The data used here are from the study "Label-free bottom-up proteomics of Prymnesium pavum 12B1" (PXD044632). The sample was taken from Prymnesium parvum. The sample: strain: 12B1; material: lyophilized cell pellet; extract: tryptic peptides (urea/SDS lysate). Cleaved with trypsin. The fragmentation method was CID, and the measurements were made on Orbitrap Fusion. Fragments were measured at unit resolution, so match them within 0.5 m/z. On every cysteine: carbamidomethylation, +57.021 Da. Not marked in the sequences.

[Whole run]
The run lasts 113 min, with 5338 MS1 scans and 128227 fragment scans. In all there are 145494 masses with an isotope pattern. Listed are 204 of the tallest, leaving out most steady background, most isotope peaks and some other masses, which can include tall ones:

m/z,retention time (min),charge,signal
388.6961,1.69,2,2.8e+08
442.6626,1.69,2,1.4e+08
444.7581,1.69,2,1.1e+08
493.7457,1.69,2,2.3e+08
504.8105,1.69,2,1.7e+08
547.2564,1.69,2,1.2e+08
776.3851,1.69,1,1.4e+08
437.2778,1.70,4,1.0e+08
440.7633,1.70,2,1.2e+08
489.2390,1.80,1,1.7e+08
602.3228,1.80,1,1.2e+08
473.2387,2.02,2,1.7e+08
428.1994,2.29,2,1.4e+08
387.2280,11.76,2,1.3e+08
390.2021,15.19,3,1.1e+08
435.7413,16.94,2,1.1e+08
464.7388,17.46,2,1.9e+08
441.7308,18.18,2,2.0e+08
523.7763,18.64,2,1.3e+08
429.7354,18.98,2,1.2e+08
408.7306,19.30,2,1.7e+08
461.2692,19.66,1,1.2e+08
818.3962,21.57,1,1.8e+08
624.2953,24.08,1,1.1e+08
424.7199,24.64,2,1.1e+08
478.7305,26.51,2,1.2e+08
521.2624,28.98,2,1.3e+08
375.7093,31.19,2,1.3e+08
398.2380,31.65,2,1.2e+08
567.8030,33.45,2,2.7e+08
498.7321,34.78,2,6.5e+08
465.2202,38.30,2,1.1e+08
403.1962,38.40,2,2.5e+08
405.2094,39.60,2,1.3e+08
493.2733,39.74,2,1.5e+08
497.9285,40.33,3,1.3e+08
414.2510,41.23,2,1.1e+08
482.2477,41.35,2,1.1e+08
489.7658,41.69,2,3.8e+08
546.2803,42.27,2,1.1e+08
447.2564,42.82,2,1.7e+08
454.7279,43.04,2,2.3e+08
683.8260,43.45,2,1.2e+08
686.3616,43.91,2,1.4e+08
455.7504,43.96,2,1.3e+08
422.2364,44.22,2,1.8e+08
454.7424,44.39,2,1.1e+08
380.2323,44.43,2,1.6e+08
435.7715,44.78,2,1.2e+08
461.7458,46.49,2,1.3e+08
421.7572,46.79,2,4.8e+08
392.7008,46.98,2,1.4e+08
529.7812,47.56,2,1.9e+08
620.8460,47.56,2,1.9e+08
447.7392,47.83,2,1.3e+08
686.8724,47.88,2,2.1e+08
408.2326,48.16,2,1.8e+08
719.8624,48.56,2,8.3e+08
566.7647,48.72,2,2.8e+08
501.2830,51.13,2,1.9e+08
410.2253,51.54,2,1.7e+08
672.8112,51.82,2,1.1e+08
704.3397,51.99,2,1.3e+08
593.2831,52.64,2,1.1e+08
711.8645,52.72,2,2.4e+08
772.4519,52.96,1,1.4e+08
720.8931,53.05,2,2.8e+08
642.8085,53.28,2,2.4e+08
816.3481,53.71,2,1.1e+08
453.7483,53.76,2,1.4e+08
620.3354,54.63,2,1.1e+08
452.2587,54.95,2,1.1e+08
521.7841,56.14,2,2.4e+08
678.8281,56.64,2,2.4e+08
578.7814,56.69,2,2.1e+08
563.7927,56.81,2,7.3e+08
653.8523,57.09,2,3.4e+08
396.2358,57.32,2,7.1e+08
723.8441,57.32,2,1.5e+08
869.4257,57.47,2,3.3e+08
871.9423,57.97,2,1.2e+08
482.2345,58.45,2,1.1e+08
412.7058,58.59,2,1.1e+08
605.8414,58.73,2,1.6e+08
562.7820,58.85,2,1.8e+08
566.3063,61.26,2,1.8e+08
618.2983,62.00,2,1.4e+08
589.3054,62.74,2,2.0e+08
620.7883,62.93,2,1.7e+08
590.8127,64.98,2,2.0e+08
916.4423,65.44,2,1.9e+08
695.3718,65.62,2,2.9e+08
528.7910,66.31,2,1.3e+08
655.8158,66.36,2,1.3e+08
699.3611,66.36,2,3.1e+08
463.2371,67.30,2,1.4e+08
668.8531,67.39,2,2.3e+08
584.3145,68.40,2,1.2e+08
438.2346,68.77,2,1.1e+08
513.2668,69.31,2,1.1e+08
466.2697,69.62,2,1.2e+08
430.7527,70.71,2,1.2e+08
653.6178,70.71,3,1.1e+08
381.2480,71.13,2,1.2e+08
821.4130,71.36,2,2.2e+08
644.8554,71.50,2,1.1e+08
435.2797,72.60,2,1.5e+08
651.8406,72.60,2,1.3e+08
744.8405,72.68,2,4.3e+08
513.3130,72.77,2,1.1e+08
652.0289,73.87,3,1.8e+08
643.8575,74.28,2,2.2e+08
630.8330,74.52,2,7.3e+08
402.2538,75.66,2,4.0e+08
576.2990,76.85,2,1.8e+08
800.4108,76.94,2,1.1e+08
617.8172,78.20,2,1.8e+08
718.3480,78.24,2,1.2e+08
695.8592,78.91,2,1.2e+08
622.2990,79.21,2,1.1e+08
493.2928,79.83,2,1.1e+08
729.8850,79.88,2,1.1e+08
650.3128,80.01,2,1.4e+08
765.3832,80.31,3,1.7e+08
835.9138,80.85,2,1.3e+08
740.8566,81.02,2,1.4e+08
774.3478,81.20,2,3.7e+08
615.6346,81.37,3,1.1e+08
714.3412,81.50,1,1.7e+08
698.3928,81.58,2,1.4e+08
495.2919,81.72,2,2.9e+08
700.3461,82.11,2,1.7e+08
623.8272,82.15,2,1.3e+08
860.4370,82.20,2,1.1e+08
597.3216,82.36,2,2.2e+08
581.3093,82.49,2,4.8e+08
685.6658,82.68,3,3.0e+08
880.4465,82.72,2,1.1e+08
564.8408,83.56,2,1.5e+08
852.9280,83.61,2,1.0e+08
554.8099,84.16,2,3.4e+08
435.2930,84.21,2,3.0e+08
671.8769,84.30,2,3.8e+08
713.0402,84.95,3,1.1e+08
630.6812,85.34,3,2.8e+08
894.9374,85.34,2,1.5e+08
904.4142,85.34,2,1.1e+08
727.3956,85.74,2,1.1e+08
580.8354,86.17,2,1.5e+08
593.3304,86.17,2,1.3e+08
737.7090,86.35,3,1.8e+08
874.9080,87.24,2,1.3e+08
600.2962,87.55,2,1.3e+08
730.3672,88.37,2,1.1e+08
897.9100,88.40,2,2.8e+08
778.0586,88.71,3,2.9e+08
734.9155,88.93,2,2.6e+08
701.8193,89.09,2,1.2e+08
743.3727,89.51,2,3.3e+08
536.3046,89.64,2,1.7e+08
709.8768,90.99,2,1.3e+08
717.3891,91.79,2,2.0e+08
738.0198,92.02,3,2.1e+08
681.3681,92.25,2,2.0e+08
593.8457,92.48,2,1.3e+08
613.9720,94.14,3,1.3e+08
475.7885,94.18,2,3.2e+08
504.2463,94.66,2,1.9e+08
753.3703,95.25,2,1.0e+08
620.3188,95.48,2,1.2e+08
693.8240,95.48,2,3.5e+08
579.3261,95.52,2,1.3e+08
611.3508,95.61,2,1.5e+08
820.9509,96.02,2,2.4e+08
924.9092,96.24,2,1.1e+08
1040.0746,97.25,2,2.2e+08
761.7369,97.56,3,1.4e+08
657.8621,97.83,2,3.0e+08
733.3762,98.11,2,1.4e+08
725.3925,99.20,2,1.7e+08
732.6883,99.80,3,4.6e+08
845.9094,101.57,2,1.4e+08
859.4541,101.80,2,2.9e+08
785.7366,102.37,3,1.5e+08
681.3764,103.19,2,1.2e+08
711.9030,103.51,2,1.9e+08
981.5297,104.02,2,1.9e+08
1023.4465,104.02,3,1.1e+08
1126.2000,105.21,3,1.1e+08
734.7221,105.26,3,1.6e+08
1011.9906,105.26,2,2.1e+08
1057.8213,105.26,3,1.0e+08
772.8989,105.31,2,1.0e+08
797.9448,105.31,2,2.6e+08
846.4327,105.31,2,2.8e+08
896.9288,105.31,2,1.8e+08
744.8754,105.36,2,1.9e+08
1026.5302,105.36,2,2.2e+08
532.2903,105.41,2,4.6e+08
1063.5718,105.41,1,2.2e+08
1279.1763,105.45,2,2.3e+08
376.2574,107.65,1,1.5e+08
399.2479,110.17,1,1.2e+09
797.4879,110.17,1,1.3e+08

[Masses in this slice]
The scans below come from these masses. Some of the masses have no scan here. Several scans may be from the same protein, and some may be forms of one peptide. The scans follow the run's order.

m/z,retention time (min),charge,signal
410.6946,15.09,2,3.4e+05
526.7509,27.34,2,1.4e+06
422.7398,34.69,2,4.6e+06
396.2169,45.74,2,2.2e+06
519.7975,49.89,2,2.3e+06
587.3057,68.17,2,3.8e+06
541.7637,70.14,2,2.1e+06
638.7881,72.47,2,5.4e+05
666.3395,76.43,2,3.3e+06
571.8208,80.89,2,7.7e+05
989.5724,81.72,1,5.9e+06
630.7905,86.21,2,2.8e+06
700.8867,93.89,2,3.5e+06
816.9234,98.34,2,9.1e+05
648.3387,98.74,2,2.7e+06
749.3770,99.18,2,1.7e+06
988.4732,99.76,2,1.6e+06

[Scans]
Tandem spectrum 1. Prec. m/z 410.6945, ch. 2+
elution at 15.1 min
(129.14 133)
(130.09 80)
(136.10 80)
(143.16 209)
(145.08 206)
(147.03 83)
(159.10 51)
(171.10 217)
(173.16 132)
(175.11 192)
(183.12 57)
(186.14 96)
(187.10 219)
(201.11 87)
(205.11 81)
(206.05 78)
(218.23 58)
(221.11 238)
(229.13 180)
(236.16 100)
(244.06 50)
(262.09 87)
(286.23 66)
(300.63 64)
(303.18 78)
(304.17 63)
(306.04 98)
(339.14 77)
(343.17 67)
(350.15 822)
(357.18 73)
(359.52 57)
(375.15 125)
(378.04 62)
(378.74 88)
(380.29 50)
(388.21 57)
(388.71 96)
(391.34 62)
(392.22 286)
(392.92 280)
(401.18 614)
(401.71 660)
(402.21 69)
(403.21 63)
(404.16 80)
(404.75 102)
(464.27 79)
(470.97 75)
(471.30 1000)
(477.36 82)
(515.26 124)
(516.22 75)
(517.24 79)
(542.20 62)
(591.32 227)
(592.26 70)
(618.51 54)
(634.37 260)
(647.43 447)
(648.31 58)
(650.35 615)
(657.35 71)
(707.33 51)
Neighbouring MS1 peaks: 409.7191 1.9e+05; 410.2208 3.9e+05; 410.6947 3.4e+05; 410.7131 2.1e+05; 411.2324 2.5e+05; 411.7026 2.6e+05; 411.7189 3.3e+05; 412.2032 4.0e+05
Annotated peaks:
147.03 y1 +K
262.09 y2 +D
464.27 y4 +AM
650.35 y6 +DA
171.10 b2 +AV
286.23 b3 +D
357.18 b4 +A
129.14 y1-H2O
244.06 y2-H2O
517.24 y5-H2O
339.14 b4-H2O
143.16 a2
375.15 y3-H2O or y7^2+
401.71 precursor-H2O^2+
Proposed sequence: AVDAAMDK
Match confidence: 0.95
From: Enhancer of mRNA-decapping protein 4 C-terminal domain-containing protein (AB1Y20_009062, A0AB34K0B9)

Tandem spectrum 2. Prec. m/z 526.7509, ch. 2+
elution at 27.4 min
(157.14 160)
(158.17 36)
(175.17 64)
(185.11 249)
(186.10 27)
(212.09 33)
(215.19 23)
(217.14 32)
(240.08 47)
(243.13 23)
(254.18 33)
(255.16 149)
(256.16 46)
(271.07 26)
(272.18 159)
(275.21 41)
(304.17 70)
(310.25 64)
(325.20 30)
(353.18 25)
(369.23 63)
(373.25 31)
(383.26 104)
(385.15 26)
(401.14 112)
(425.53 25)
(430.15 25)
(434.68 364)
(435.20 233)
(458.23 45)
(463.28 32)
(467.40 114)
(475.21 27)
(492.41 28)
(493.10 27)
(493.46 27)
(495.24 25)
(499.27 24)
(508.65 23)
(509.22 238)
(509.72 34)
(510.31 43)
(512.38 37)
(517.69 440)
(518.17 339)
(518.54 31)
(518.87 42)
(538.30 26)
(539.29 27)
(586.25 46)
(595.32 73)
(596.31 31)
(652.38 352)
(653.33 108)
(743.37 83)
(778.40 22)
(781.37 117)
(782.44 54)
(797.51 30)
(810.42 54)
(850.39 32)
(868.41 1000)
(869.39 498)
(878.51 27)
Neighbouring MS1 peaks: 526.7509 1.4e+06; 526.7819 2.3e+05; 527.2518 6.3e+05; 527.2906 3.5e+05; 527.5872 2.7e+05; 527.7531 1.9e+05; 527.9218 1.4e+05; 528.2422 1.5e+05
Annotated peaks:
175.17 y1 +R
304.17 y2 +E
467.40 y3 +Y
595.32 y4 +Q
652.38 y5 +G
781.37 y6 +E
868.41 y7 +S
434.68 y7^2+
185.11 b2 +AI
272.18 b3 +S
401.14 b4 +E
458.23 b5 +G
586.25 b6 +Q
878.51 b8 +YE
254.18 b3-H2O
255.16 b3-NH3
383.26 b4-H2O
373.25 a4
157.14 a2 or y1-H2O
517.69 precursor-H2O^2+
596.31 y4 isotope
653.33 y5 isotope
782.44 y6 isotope
869.39 y7 isotope
Proposed sequence: AISEGQYER
Match confidence: 0.99
From: Enhancer of mRNA-decapping protein 4 C-terminal domain-containing protein (AB1Y20_009062, A0AB34K0B9)

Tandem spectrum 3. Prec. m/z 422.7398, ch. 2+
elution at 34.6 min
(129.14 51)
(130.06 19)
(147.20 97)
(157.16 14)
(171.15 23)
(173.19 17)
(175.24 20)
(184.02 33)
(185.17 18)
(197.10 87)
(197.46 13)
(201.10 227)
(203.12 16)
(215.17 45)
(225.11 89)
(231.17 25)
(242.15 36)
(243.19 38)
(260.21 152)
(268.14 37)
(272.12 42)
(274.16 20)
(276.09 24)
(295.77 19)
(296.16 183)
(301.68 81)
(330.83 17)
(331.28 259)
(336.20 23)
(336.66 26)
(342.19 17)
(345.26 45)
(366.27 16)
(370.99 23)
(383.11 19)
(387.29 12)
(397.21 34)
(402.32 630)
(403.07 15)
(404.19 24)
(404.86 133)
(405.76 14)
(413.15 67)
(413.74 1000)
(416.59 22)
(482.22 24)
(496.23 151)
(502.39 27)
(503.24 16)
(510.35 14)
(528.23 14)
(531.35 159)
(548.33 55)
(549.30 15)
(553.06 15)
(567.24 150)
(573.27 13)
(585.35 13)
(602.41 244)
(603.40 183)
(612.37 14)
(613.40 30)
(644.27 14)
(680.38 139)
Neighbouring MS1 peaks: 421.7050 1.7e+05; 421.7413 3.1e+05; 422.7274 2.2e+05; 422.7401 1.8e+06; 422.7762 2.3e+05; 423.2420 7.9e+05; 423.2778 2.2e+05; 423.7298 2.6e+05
Annotated peaks:
147.20 y1 +K
260.21 y2 +L
331.28 y3 +A
402.32 y4 +A
531.35 y5 +E
602.41 y6 +A
301.68 y6^2+
129.14 y1-H2O
242.15 y2-H2O
225.11 b2-H2O
296.16 b3-H2O
496.23 b5-H2O
567.24 b6-H2O
680.38 b7-H2O
215.17 a2
413.74 precursor-H2O^2+
Proposed sequence: EIAEAALK
Match confidence: 0.99
From: Histidinol dehydrogenase (AB1Y20_020653, A0AB34JVT2)

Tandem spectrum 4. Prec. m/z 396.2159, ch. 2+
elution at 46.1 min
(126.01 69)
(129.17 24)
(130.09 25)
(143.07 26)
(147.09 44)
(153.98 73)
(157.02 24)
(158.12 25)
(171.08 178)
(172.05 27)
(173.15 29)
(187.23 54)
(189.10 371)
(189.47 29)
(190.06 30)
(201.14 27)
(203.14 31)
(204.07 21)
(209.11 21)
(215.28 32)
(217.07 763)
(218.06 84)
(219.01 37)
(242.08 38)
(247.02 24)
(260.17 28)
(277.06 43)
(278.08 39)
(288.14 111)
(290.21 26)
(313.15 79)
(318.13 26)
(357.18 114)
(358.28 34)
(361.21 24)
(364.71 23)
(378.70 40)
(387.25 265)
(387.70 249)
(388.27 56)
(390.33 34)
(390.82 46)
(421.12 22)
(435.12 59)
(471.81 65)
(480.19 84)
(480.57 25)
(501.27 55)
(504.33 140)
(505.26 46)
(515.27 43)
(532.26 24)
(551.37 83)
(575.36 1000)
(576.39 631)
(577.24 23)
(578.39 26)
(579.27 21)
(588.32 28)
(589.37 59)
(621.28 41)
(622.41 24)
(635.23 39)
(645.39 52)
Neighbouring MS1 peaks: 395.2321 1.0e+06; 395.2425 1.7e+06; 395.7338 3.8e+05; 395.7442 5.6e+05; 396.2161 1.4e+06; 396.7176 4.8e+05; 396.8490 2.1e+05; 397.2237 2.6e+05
Annotated peaks:
147.09 y1 +K
357.18 y3 +PL
504.33 y4 +F
575.36 y5 +A
217.07 b2 +SE
288.14 b3 +A
435.12 b4 +F
532.26 b5 +P
645.39 b6 +L
130.09 y1-NH3
189.10 a2
387.25 precursor-H2O^2+
358.28 y3 isotope
505.26 y4 isotope
Proposed sequence: SEAFPLK
Match confidence: 0.98
From: Transmembrane protein 242 (AB1Y20_000920, A0AB34K6A3)

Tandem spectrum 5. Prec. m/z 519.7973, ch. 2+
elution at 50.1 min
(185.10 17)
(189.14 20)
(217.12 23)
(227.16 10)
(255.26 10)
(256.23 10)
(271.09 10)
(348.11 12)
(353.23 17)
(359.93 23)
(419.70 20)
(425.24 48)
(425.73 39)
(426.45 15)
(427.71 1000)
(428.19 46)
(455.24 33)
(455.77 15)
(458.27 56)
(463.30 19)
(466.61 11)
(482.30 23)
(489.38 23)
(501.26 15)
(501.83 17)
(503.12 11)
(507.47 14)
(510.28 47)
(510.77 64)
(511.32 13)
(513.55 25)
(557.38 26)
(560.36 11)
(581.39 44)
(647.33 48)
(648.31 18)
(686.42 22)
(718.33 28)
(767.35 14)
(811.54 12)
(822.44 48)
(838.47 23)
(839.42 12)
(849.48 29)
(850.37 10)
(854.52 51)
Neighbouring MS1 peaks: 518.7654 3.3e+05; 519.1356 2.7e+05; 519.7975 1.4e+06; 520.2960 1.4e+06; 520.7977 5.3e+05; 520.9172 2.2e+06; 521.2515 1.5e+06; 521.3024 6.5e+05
Annotated peaks:
458.27 y4
557.38 y5 +V
686.42 y6 +E
854.52 y8 +PA
427.71 y8^2+
482.30 b5
581.39 b6 +V
Proposed sequence: IAPAEVPSVR
Match confidence: 0.99
From: Histidinol dehydrogenase (AB1Y20_020653, A0AB34JVT2)

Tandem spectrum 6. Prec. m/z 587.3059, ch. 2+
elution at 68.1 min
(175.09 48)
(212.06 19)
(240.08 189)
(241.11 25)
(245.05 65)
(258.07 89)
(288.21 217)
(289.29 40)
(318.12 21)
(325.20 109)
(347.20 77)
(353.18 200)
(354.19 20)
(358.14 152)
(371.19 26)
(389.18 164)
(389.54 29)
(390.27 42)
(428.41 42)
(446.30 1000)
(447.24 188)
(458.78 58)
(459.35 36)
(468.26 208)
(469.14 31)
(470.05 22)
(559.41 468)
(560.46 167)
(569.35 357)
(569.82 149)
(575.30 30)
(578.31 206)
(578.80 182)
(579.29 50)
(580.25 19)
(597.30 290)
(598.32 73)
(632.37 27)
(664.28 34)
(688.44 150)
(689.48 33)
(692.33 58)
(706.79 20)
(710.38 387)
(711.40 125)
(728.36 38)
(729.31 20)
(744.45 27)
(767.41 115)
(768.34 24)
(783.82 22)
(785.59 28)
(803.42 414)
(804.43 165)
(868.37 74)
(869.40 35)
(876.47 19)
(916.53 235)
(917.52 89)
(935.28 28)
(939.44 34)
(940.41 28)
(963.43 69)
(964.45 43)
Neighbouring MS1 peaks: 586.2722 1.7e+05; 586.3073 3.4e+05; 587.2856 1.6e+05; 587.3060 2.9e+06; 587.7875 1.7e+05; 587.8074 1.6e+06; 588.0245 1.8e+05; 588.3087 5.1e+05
Annotated peaks:
175.09 y1 +R
288.21 y2 +L
389.18 y3 +T
446.30 y4 +G
559.41 y5 +L
688.44 y6 +E
803.42 y7 +D
916.53 y8 +I
458.78 y8^2+
258.07 b2 +EQ
371.19 b3 +I
728.36 b6 +DEL
240.08 b2-H2O
353.18 b3-H2O
468.26 b4-H2O
597.30 b5-H2O
710.38 b6-H2O
767.41 b7-H2O
868.37 b8-H2O
578.31 precursor-H2O^2+
447.24 y4 isotope
560.46 y5 isotope
689.48 y6 isotope
711.40 b6-H2O isotope
729.31 b6 isotope
804.43 y7 isotope
917.52 y8 isotope
Proposed sequence: EQIDELGTLR
Match confidence: 0.99
From: Chorismate synthase (AB1Y20_021024, A0AB34JKC2)

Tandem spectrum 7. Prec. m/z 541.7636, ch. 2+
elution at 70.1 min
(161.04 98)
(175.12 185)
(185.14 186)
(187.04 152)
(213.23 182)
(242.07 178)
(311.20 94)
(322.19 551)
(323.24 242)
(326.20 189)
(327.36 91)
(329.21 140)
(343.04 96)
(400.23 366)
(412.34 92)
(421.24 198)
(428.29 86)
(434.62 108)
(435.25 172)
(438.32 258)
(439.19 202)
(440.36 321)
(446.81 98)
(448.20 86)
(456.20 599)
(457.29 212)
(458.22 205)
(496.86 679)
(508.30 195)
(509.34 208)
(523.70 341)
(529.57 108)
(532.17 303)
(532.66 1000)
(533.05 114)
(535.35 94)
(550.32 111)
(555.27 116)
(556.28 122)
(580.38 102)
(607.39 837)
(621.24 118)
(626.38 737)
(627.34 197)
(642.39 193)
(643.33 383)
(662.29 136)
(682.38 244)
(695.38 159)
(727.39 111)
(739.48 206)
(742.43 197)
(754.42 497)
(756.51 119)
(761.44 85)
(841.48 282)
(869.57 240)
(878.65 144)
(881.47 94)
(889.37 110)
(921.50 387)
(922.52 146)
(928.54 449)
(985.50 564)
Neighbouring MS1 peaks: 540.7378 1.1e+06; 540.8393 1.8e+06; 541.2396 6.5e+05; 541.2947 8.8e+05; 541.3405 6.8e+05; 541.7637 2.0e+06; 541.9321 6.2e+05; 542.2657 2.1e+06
Annotated peaks:
175.12 y1 +R
322.19 y2 +F
550.32 y4 +EV
607.39 y5 +G
754.42 y6 +F
841.48 y7 +S
928.54 y8 +S
985.50 y9 +G
242.07 b3 +PGS
329.21 b4 +S
662.29 b7 +FGE
761.44 b8 +V
311.20 b4-H2O
421.24 y3 or y7^2+
532.66 precursor-H2O^2+
Proposed sequence: PGSSFGEVFR
Match confidence: 0.99
From: Chorismate synthase (AB1Y20_021024, A0AB34JKC2)

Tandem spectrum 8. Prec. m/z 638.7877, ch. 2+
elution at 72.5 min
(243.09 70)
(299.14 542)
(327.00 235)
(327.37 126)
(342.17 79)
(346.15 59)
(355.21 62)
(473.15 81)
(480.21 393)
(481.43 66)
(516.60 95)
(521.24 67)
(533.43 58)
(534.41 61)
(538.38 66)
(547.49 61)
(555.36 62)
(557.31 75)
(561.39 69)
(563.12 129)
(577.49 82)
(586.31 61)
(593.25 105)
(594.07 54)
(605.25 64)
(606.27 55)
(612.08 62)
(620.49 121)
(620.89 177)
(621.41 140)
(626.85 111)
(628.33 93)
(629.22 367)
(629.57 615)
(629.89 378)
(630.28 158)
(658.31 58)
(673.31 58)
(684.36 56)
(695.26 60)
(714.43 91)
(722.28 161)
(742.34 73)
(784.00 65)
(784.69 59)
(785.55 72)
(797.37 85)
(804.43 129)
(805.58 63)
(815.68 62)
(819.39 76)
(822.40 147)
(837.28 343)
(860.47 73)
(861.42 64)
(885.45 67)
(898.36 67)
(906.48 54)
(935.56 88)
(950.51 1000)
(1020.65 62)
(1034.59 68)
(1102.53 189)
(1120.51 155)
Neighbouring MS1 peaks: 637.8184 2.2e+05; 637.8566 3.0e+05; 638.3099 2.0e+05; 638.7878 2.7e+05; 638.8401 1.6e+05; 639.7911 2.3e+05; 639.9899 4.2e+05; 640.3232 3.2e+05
Annotated peaks:
480.21 y4
593.25 y5 +L
722.28 y6 +E
837.28 y7 +D
950.51 y8 +L
557.31 y9^2+ +Y
327.00 b2 +YY
555.36 b4 +LD
684.36 b5 +E
797.37 b6 +L
819.39 y7-H2O
299.14 a2
1102.53 a9
629.57 precursor-H2O^2+
594.07 y5 isotope
Proposed sequence: YYLDELGEM(+15.99)K
Match confidence: 0.99
From: Transmembrane protein 242 (AB1Y20_000920, A0AB34K6A3)

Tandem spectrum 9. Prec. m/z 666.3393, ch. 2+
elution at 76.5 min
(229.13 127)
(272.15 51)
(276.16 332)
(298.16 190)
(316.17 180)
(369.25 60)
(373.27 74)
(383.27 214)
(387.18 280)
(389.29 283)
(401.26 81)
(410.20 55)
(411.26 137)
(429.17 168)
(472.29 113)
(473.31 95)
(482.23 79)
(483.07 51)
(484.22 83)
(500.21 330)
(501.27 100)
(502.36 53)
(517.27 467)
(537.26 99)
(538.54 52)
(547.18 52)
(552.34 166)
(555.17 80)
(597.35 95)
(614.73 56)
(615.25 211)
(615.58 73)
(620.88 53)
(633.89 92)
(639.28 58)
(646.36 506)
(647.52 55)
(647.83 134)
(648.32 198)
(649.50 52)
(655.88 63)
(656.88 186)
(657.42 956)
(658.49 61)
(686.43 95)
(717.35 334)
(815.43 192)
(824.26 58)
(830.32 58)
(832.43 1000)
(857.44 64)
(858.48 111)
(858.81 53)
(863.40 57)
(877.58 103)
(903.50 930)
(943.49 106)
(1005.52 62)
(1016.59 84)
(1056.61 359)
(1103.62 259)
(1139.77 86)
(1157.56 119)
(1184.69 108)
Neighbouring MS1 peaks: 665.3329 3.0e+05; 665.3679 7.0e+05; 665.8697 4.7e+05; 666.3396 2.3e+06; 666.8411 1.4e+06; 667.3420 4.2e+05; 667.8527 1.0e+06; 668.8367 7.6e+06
Annotated peaks:
276.16 y2 +TR
389.29 y3 +L
517.27 y4 +Q
646.36 y5 +E
717.35 y6 +A
832.43 y7 +D
903.50 y8 +A
1016.59 y9 +L
1103.62 y10 +S
552.34 y10^2+
229.13 b2 +ID
316.17 b3 +S
429.17 b4 +L
500.21 b5 +A
615.25 b6 +D
686.43 b7 +A
815.43 b8 +E
943.49 b9 +Q
1056.61 b10 +L
1157.56 b11 +T
298.16 b3-H2O
411.26 b4-H2O
482.23 b5-H2O
597.35 b6-H2O
401.26 a4
472.29 a5
657.42 precursor-H2O^2+
501.27 b5 isotope
647.52 y5 isotope
Proposed sequence: IDSLADAEQLTR
Match confidence: 0.99
From: Histidinol dehydrogenase (AB1Y20_020653, A0AB34JVT2)

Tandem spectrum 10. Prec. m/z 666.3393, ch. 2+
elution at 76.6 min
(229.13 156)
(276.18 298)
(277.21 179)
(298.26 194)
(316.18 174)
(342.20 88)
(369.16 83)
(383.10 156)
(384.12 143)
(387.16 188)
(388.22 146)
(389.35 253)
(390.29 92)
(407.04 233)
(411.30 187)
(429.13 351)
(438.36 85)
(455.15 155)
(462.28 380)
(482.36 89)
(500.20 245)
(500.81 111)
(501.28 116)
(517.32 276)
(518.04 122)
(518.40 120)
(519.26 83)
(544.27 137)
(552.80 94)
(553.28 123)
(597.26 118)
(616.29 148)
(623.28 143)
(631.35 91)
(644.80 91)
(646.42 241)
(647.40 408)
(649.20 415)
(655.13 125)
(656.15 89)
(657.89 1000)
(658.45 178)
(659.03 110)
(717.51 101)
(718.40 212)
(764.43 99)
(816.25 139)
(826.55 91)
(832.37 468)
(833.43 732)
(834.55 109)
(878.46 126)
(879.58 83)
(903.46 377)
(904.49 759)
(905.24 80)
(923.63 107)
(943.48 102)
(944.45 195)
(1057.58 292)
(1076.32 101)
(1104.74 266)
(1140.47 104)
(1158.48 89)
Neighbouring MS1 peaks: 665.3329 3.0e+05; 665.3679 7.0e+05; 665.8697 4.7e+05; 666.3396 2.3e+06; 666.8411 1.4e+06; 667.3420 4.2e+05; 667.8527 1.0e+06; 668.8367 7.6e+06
The same precursor as scan 9 and at about the same time. Recurring here: scan 9's b9, y2, y3, y4, y5, y6, y7 and y8.
Annotated peaks:
276.18 y2 +TR
389.35 y3 +L
517.32 y4 +Q
646.42 y5 +E
717.51 y6 +A
832.37 y7 +D
903.46 y8 +A
229.13 b2 +ID
316.18 b3 +S
429.13 b4 +L
500.20 b5 +A
943.48 b9
298.26 b3-H2O
411.30 b4-H2O
482.36 b5-H2O
597.26 b6-H2O
1140.47 b11-NH3
390.29 y3 isotope
Proposed sequence: IDSLADAEQLTR
Match confidence: 0.99
From: Histidinol dehydrogenase (AB1Y20_020653, A0AB34JVT2)

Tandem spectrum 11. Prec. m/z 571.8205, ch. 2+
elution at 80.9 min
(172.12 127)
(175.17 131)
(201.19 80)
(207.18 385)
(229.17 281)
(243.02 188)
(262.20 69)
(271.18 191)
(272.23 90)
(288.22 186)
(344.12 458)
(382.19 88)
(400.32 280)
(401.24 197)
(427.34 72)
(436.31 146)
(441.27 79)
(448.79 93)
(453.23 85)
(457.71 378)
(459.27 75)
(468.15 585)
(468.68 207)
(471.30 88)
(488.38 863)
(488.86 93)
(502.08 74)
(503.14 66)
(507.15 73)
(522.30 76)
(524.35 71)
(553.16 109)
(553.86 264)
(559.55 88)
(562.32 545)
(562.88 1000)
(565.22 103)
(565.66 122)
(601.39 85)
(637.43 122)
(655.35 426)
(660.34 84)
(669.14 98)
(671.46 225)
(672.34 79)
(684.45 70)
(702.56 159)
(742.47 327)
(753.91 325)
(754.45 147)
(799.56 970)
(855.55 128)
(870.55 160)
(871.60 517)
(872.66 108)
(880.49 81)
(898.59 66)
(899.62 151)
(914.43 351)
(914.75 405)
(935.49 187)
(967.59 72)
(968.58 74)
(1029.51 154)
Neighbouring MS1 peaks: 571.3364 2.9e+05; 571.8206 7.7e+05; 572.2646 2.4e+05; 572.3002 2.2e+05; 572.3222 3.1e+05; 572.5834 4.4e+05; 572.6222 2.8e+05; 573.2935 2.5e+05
Annotated peaks:
175.17 y1 +R
288.22 y2 +I
488.38 y4 +SL
601.39 y5 +I
702.56 y6 +T
799.56 y7 +P
400.32 y7^2+
914.75 y8 +D
457.71 y8^2+
1029.51 y9 +D
229.17 b2 +ID
344.12 b3 +D
441.27 b4 +P
655.35 b6 +TI
742.47 b7 +S
855.55 b8 +L
968.58 b9 +I
271.18 y2-NH3
471.30 y4-NH3
684.45 y6-H2O
524.35 b5-H2O
637.43 b6-H2O
201.19 a2
562.88 precursor-H2O^2+
Proposed sequence: IDDPTISLIR
Match confidence: 0.99
From: Cyclic nucleotide-binding domain-containing protein (AB1Y20_013911, A0AB34II84)

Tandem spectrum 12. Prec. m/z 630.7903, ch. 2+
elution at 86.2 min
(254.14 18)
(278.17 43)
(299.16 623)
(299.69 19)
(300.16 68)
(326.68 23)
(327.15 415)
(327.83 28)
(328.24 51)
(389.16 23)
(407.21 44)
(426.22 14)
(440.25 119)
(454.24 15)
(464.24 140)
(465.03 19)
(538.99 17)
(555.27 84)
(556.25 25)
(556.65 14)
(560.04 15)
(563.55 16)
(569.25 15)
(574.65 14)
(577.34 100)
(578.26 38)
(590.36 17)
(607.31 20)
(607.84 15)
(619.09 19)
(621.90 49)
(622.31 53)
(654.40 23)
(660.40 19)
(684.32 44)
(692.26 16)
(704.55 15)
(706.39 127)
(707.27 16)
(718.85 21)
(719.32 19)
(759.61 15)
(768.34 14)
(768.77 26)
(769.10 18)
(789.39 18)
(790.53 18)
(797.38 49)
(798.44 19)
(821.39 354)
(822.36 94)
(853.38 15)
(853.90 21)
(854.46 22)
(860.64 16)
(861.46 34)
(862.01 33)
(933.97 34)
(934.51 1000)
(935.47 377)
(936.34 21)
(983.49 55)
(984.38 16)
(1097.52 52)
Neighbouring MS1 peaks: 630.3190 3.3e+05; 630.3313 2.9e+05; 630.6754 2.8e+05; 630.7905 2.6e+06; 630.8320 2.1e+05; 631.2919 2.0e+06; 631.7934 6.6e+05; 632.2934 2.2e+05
Relative to scan 8, the neutral mass is about 15.99 Da lighter. The peaks in common include that scan's b2, b4, b5 and b6. Shifted by that mass: scan 8's y4 to 464.24, y5 to 577.34, y6 to 706.39, y7 to 821.39, y8 to 934.51.
Annotated peaks:
278.17 y2 +MK
407.21 y3 +E
464.24 y4 +G
577.34 y5 +L
706.39 y6 +E
821.39 y7 +D
934.51 y8 +L
1097.52 y9 +Y
327.15 b2 +YY
440.25 b3 +L
555.27 b4 +D
684.32 b5 +E
797.38 b6 +L
854.46 b7 +G
983.49 b8 +E
389.16 y3-H2O
299.16 a2
621.90 precursor-H2O^2+
556.25 b4 isotope
578.26 y5 isotope
707.27 y6 isotope
798.44 b6 isotope
822.36 y7 isotope
935.47 y8 isotope
984.38 b8 isotope
Proposed sequence: YYLDELGEMK
Match confidence: 0.99
From: Transmembrane protein 242 (AB1Y20_000920, A0AB34K6A3)

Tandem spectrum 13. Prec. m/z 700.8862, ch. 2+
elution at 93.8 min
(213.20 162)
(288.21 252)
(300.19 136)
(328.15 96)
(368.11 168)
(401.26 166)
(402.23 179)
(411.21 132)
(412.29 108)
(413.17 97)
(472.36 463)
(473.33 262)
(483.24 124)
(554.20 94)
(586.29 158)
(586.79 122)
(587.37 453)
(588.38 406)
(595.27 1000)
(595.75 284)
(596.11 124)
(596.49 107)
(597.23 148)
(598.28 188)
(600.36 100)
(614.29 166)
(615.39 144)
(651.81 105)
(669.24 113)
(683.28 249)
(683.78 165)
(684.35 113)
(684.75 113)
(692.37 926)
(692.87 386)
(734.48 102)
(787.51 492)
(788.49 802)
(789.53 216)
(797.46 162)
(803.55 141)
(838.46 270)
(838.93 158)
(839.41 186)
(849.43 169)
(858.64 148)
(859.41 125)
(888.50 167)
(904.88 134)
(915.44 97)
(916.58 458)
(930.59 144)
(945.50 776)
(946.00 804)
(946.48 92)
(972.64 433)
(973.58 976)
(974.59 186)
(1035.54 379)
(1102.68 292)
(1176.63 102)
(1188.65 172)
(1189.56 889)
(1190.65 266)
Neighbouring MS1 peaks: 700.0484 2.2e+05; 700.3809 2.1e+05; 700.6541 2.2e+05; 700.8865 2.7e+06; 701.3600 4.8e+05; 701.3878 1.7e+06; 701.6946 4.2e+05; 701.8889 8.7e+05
Annotated peaks:
288.21 y2 +LR
472.36 y4 +AL
587.37 y5 +D
787.51 y7 +SL
858.64 y8 +A
915.44 y9 +G
972.64 y10 +G
1188.65 y12 +SE
595.27 y12^2+
213.20 b2 +VL
300.19 b3 +S
614.29 b7
411.21 b4-H2O
683.28 b8-H2O
401.26 y3 or a4
692.37 precursor-H2O^2+
692.87 precursor-NH3^2+
Proposed sequence: VLSEGGASLDALLR
Match confidence: 0.99
From: Chorismate synthase (AB1Y20_021024, A0AB34JKC2)

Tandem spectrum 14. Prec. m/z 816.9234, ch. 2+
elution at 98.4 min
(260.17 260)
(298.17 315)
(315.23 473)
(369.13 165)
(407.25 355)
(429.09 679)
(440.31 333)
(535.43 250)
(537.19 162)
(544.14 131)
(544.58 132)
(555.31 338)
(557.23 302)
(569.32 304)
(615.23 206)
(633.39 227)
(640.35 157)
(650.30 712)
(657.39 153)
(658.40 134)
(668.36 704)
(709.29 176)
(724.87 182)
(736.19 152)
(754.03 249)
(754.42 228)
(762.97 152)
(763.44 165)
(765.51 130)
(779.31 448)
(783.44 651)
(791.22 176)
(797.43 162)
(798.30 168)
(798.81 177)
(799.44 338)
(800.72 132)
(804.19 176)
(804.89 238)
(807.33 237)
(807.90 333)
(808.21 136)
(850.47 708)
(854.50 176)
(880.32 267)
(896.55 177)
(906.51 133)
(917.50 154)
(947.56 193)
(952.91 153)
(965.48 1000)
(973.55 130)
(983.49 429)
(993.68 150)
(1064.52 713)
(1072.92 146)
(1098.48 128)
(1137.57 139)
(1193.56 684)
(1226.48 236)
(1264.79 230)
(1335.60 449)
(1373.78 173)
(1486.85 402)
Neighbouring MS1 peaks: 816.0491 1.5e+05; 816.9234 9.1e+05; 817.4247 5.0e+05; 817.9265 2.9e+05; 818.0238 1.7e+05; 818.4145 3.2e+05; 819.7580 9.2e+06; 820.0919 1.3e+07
Annotated peaks:
260.17 y2 +LK
407.25 y3 +F
535.43 y4 +Q
650.30 y5 +D
779.31 y6 +E
850.47 y7 +A
965.48 y8 +D
1064.52 y9 +V
1193.56 y10 +E
1335.60 y12 +AA
724.87 y13^2+ +I
298.17 b3 +ALI
369.13 b4 +A
440.31 b5 +A
569.32 b6 +E
668.36 b7 +V
783.44 b8 +D
854.50 b9 +A
983.49 b10 +E
1098.48 b11 +D
1226.48 b12 +Q
1373.78 b13 +F
1486.85 b14 +L
640.35 a7
807.90 precursor-H2O^2+
Proposed sequence: ALIAAEVDAEDQFLK
Match confidence: 0.99
From: Chorismate synthase (AB1Y20_021024, A0AB34JKC2)

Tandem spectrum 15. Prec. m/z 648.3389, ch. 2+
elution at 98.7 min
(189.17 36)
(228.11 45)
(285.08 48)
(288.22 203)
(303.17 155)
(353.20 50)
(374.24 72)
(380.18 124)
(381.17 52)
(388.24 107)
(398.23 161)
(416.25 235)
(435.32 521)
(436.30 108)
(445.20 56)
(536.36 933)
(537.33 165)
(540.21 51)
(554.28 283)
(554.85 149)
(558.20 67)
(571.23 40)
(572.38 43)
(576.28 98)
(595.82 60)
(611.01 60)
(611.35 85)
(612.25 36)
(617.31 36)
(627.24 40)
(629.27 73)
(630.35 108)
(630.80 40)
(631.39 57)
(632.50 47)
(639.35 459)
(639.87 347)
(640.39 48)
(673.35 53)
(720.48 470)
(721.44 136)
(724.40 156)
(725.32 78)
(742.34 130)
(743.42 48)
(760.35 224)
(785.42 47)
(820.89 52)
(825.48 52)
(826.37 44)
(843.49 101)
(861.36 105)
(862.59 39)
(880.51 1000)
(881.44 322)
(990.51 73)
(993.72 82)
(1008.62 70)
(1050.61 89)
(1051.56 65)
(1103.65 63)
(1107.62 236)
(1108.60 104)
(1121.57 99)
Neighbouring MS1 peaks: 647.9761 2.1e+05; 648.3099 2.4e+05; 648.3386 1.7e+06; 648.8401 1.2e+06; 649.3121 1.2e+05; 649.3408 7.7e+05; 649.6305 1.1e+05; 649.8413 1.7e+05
Annotated peaks:
288.22 y2 +LR
435.32 y3 +F
536.36 y4 +T
720.48 y6 +AL
880.51 y7 +C
993.72 y8 +L
1050.61 y9 +G
1107.62 y10 +G
554.28 y10^2+
189.17 b2 +ST
303.17 b4 +GG
416.25 b5 +L
576.28 b6 +C
760.35 b8 +AL
861.36 b9 +T
1008.62 b10 +F
1121.57 b11 +L
228.11 b3-H2O
285.08 b4-H2O
398.23 b5-H2O
558.20 b6-H2O
629.27 b7-H2O
742.34 b8-H2O
843.49 b9-H2O
990.51 b10-H2O
1103.65 b11-H2O
388.24 a5
639.35 precursor-H2O^2+
436.30 y3 isotope
537.33 y4 isotope
721.44 y6 isotope
743.42 b8-H2O isotope
881.44 y7 isotope
1051.56 y9 isotope
1108.60 y10 isotope
Proposed sequence: STGGLCALTFLR
Match confidence: 0.99
From: Histidinol dehydrogenase (AB1Y20_020653, A0AB34JVT2)

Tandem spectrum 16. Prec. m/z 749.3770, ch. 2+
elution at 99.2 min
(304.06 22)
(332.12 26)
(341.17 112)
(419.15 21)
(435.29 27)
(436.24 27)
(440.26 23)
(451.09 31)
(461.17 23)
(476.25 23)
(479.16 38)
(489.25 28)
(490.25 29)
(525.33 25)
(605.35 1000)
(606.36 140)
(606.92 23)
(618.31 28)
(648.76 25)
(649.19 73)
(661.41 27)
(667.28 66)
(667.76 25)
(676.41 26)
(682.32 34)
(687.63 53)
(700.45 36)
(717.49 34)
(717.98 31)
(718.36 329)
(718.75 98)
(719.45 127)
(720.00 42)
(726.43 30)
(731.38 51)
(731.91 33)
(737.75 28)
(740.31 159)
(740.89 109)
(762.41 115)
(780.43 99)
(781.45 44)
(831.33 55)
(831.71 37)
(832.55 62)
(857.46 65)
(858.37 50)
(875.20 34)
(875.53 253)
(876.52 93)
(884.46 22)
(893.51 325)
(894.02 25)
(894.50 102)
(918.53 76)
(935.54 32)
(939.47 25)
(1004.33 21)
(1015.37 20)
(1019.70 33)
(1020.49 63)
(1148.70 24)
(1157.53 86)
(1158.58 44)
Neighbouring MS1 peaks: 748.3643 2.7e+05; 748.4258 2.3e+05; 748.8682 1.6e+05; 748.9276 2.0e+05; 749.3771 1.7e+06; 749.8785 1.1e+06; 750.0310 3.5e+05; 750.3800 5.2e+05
Annotated peaks:
605.35 y5
718.36 y6 +L
918.53 y8 +SL
1148.70 y10 +ET
479.16 b4
667.28 b6 +TS
780.43 b7 +L
893.51 b8 +L
490.25 y4-H2O
700.45 y6-H2O
332.12 b3-H2O
461.17 b4-H2O
762.41 b7-H2O
875.53 b8-H2O
740.31 precursor-H2O^2+
606.36 y5 isotope
781.45 b7 isotope
876.52 b8-H2O isotope
Proposed sequence: TTFETSLLPGFER
Match confidence: 0.99
From: Enhancer of mRNA-decapping protein 4 C-terminal domain-containing protein (AB1Y20_009062, A0AB34K0B9)

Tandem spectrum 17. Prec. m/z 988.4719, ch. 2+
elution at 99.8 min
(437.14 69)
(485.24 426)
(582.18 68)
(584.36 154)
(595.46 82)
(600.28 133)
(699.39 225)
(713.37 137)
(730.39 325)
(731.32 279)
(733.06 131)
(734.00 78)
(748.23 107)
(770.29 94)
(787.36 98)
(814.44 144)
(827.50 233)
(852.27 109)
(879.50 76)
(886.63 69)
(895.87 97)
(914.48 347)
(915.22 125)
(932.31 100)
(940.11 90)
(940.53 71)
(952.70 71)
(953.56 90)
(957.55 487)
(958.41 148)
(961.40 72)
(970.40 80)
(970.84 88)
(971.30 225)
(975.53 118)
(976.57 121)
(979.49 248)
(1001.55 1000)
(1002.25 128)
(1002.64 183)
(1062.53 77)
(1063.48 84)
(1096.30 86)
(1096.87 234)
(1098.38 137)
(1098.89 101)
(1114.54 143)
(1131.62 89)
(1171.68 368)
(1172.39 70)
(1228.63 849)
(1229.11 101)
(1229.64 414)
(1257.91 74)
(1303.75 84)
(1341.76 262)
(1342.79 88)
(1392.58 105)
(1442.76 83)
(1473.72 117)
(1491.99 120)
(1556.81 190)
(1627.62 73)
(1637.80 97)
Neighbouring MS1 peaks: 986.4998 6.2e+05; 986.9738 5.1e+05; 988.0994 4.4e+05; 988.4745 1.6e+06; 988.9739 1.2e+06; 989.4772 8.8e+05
Annotated peaks:
485.24 y3 +YFR
584.36 y4 +V
699.39 y5 +D
770.29 y6 +A
827.50 y7 +G
914.48 y8 +S
1001.55 y9 +S
1114.54 y10 +I
1171.68 y11 +G
1228.63 y12 +G
1341.76 y13 +L
1442.76 y14 +T
1556.81 y16 +GG
814.44 y17^2+ +A
975.53 b11
1062.53 b12 +S
1392.58 b16
730.39 b8-H2O
787.36 b9-H2O
957.55 b11-H2O
1131.62 b13-H2O
1473.72 b17-H2O
1637.80 b18-NH3
979.49 precursor-H2O^2+
958.41 b11-H2O isotope
1342.79 y13 isotope
Proposed sequence: SNFAGGTLGGISSGADVYFR
Match confidence: 0.99
From: Chorismate synthase (AB1Y20_021024, A0AB34JKC2)

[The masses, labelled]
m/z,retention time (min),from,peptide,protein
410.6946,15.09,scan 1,AVDAAMDK,Enhancer of mRNA-decapping protein 4 C-terminal domain-containing protein (A0AB34K0B9)
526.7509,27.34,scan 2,AISEGQYER,Enhancer of mRNA-decapping protein 4 C-terminal domain-containing protein (A0AB34K0B9)
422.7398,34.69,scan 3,EIAEAALK,Histidinol dehydrogenase (A0AB34JVT2)
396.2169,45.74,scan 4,SEAFPLK,Transmembrane protein 242 (A0AB34K6A3)
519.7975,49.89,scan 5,IAPAEVPSVR,Histidinol dehydrogenase (A0AB34JVT2)
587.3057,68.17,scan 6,EQIDELGTLR,Chorismate synthase (A0AB34JKC2)
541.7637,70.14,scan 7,PGSSFGEVFR,Chorismate synthase (A0AB34JKC2)
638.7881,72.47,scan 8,YYLDELGEM(+15.99)K,Transmembrane protein 242 (A0AB34K6A3)
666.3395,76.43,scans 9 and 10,IDSLADAEQLTR,Histidinol dehydrogenase (A0AB34JVT2)
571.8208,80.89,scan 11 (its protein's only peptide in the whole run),IDDPTISLIR,Cyclic nucleotide-binding domain-containing protein (A0AB34II84) (rests on one peptide)
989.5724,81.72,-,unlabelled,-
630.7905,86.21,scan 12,YYLDELGEMK,Transmembrane protein 242 (A0AB34K6A3)
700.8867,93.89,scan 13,VLSEGGASLDALLR,Chorismate synthase (A0AB34JKC2)
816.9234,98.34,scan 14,ALIAAEVDAEDQFLK,Chorismate synthase (A0AB34JKC2)
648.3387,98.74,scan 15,STGGLCALTFLR,Histidinol dehydrogenase (A0AB34JVT2)
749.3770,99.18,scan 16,TTFETSLLPGFER,Enhancer of mRNA-decapping protein 4 C-terminal domain-containing protein (A0AB34K0B9)
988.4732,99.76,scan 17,SNFAGGTLGGISSGADVYFR,Chorismate synthase (A0AB34JKC2)

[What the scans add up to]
- Scans 1, 2 and 16: 3 peptides of Enhancer of mRNA-decapping protein 4 C-terminal domain-containing protein (AB1Y20_009062, A0AB34K0B9). These scans cover residues 774-781, 841-853 and 965-973 of its 1096 residues.
- Scans 3, 5, 9, 10 and 15: 4 peptides of Histidinol dehydrogenase (AB1Y20_020653, A0AB34JVT2). These scans cover residues 5-14, 284-291, 365-376 and 383-394 of its 428 residues.
- Scans 4, 8 and 12: 2 peptides of Transmembrane protein 242 (AB1Y20_000920, A0AB34K6A3). These scans cover residues 181-197 of its 204 residues.
- Scans 6, 7, 13, 14 and 17: 5 peptides of Chorismate synthase (AB1Y20_021024, A0AB34JKC2). These scans cover residues 2-11, 182-191, 210-238 and 380-399 of its 493 residues.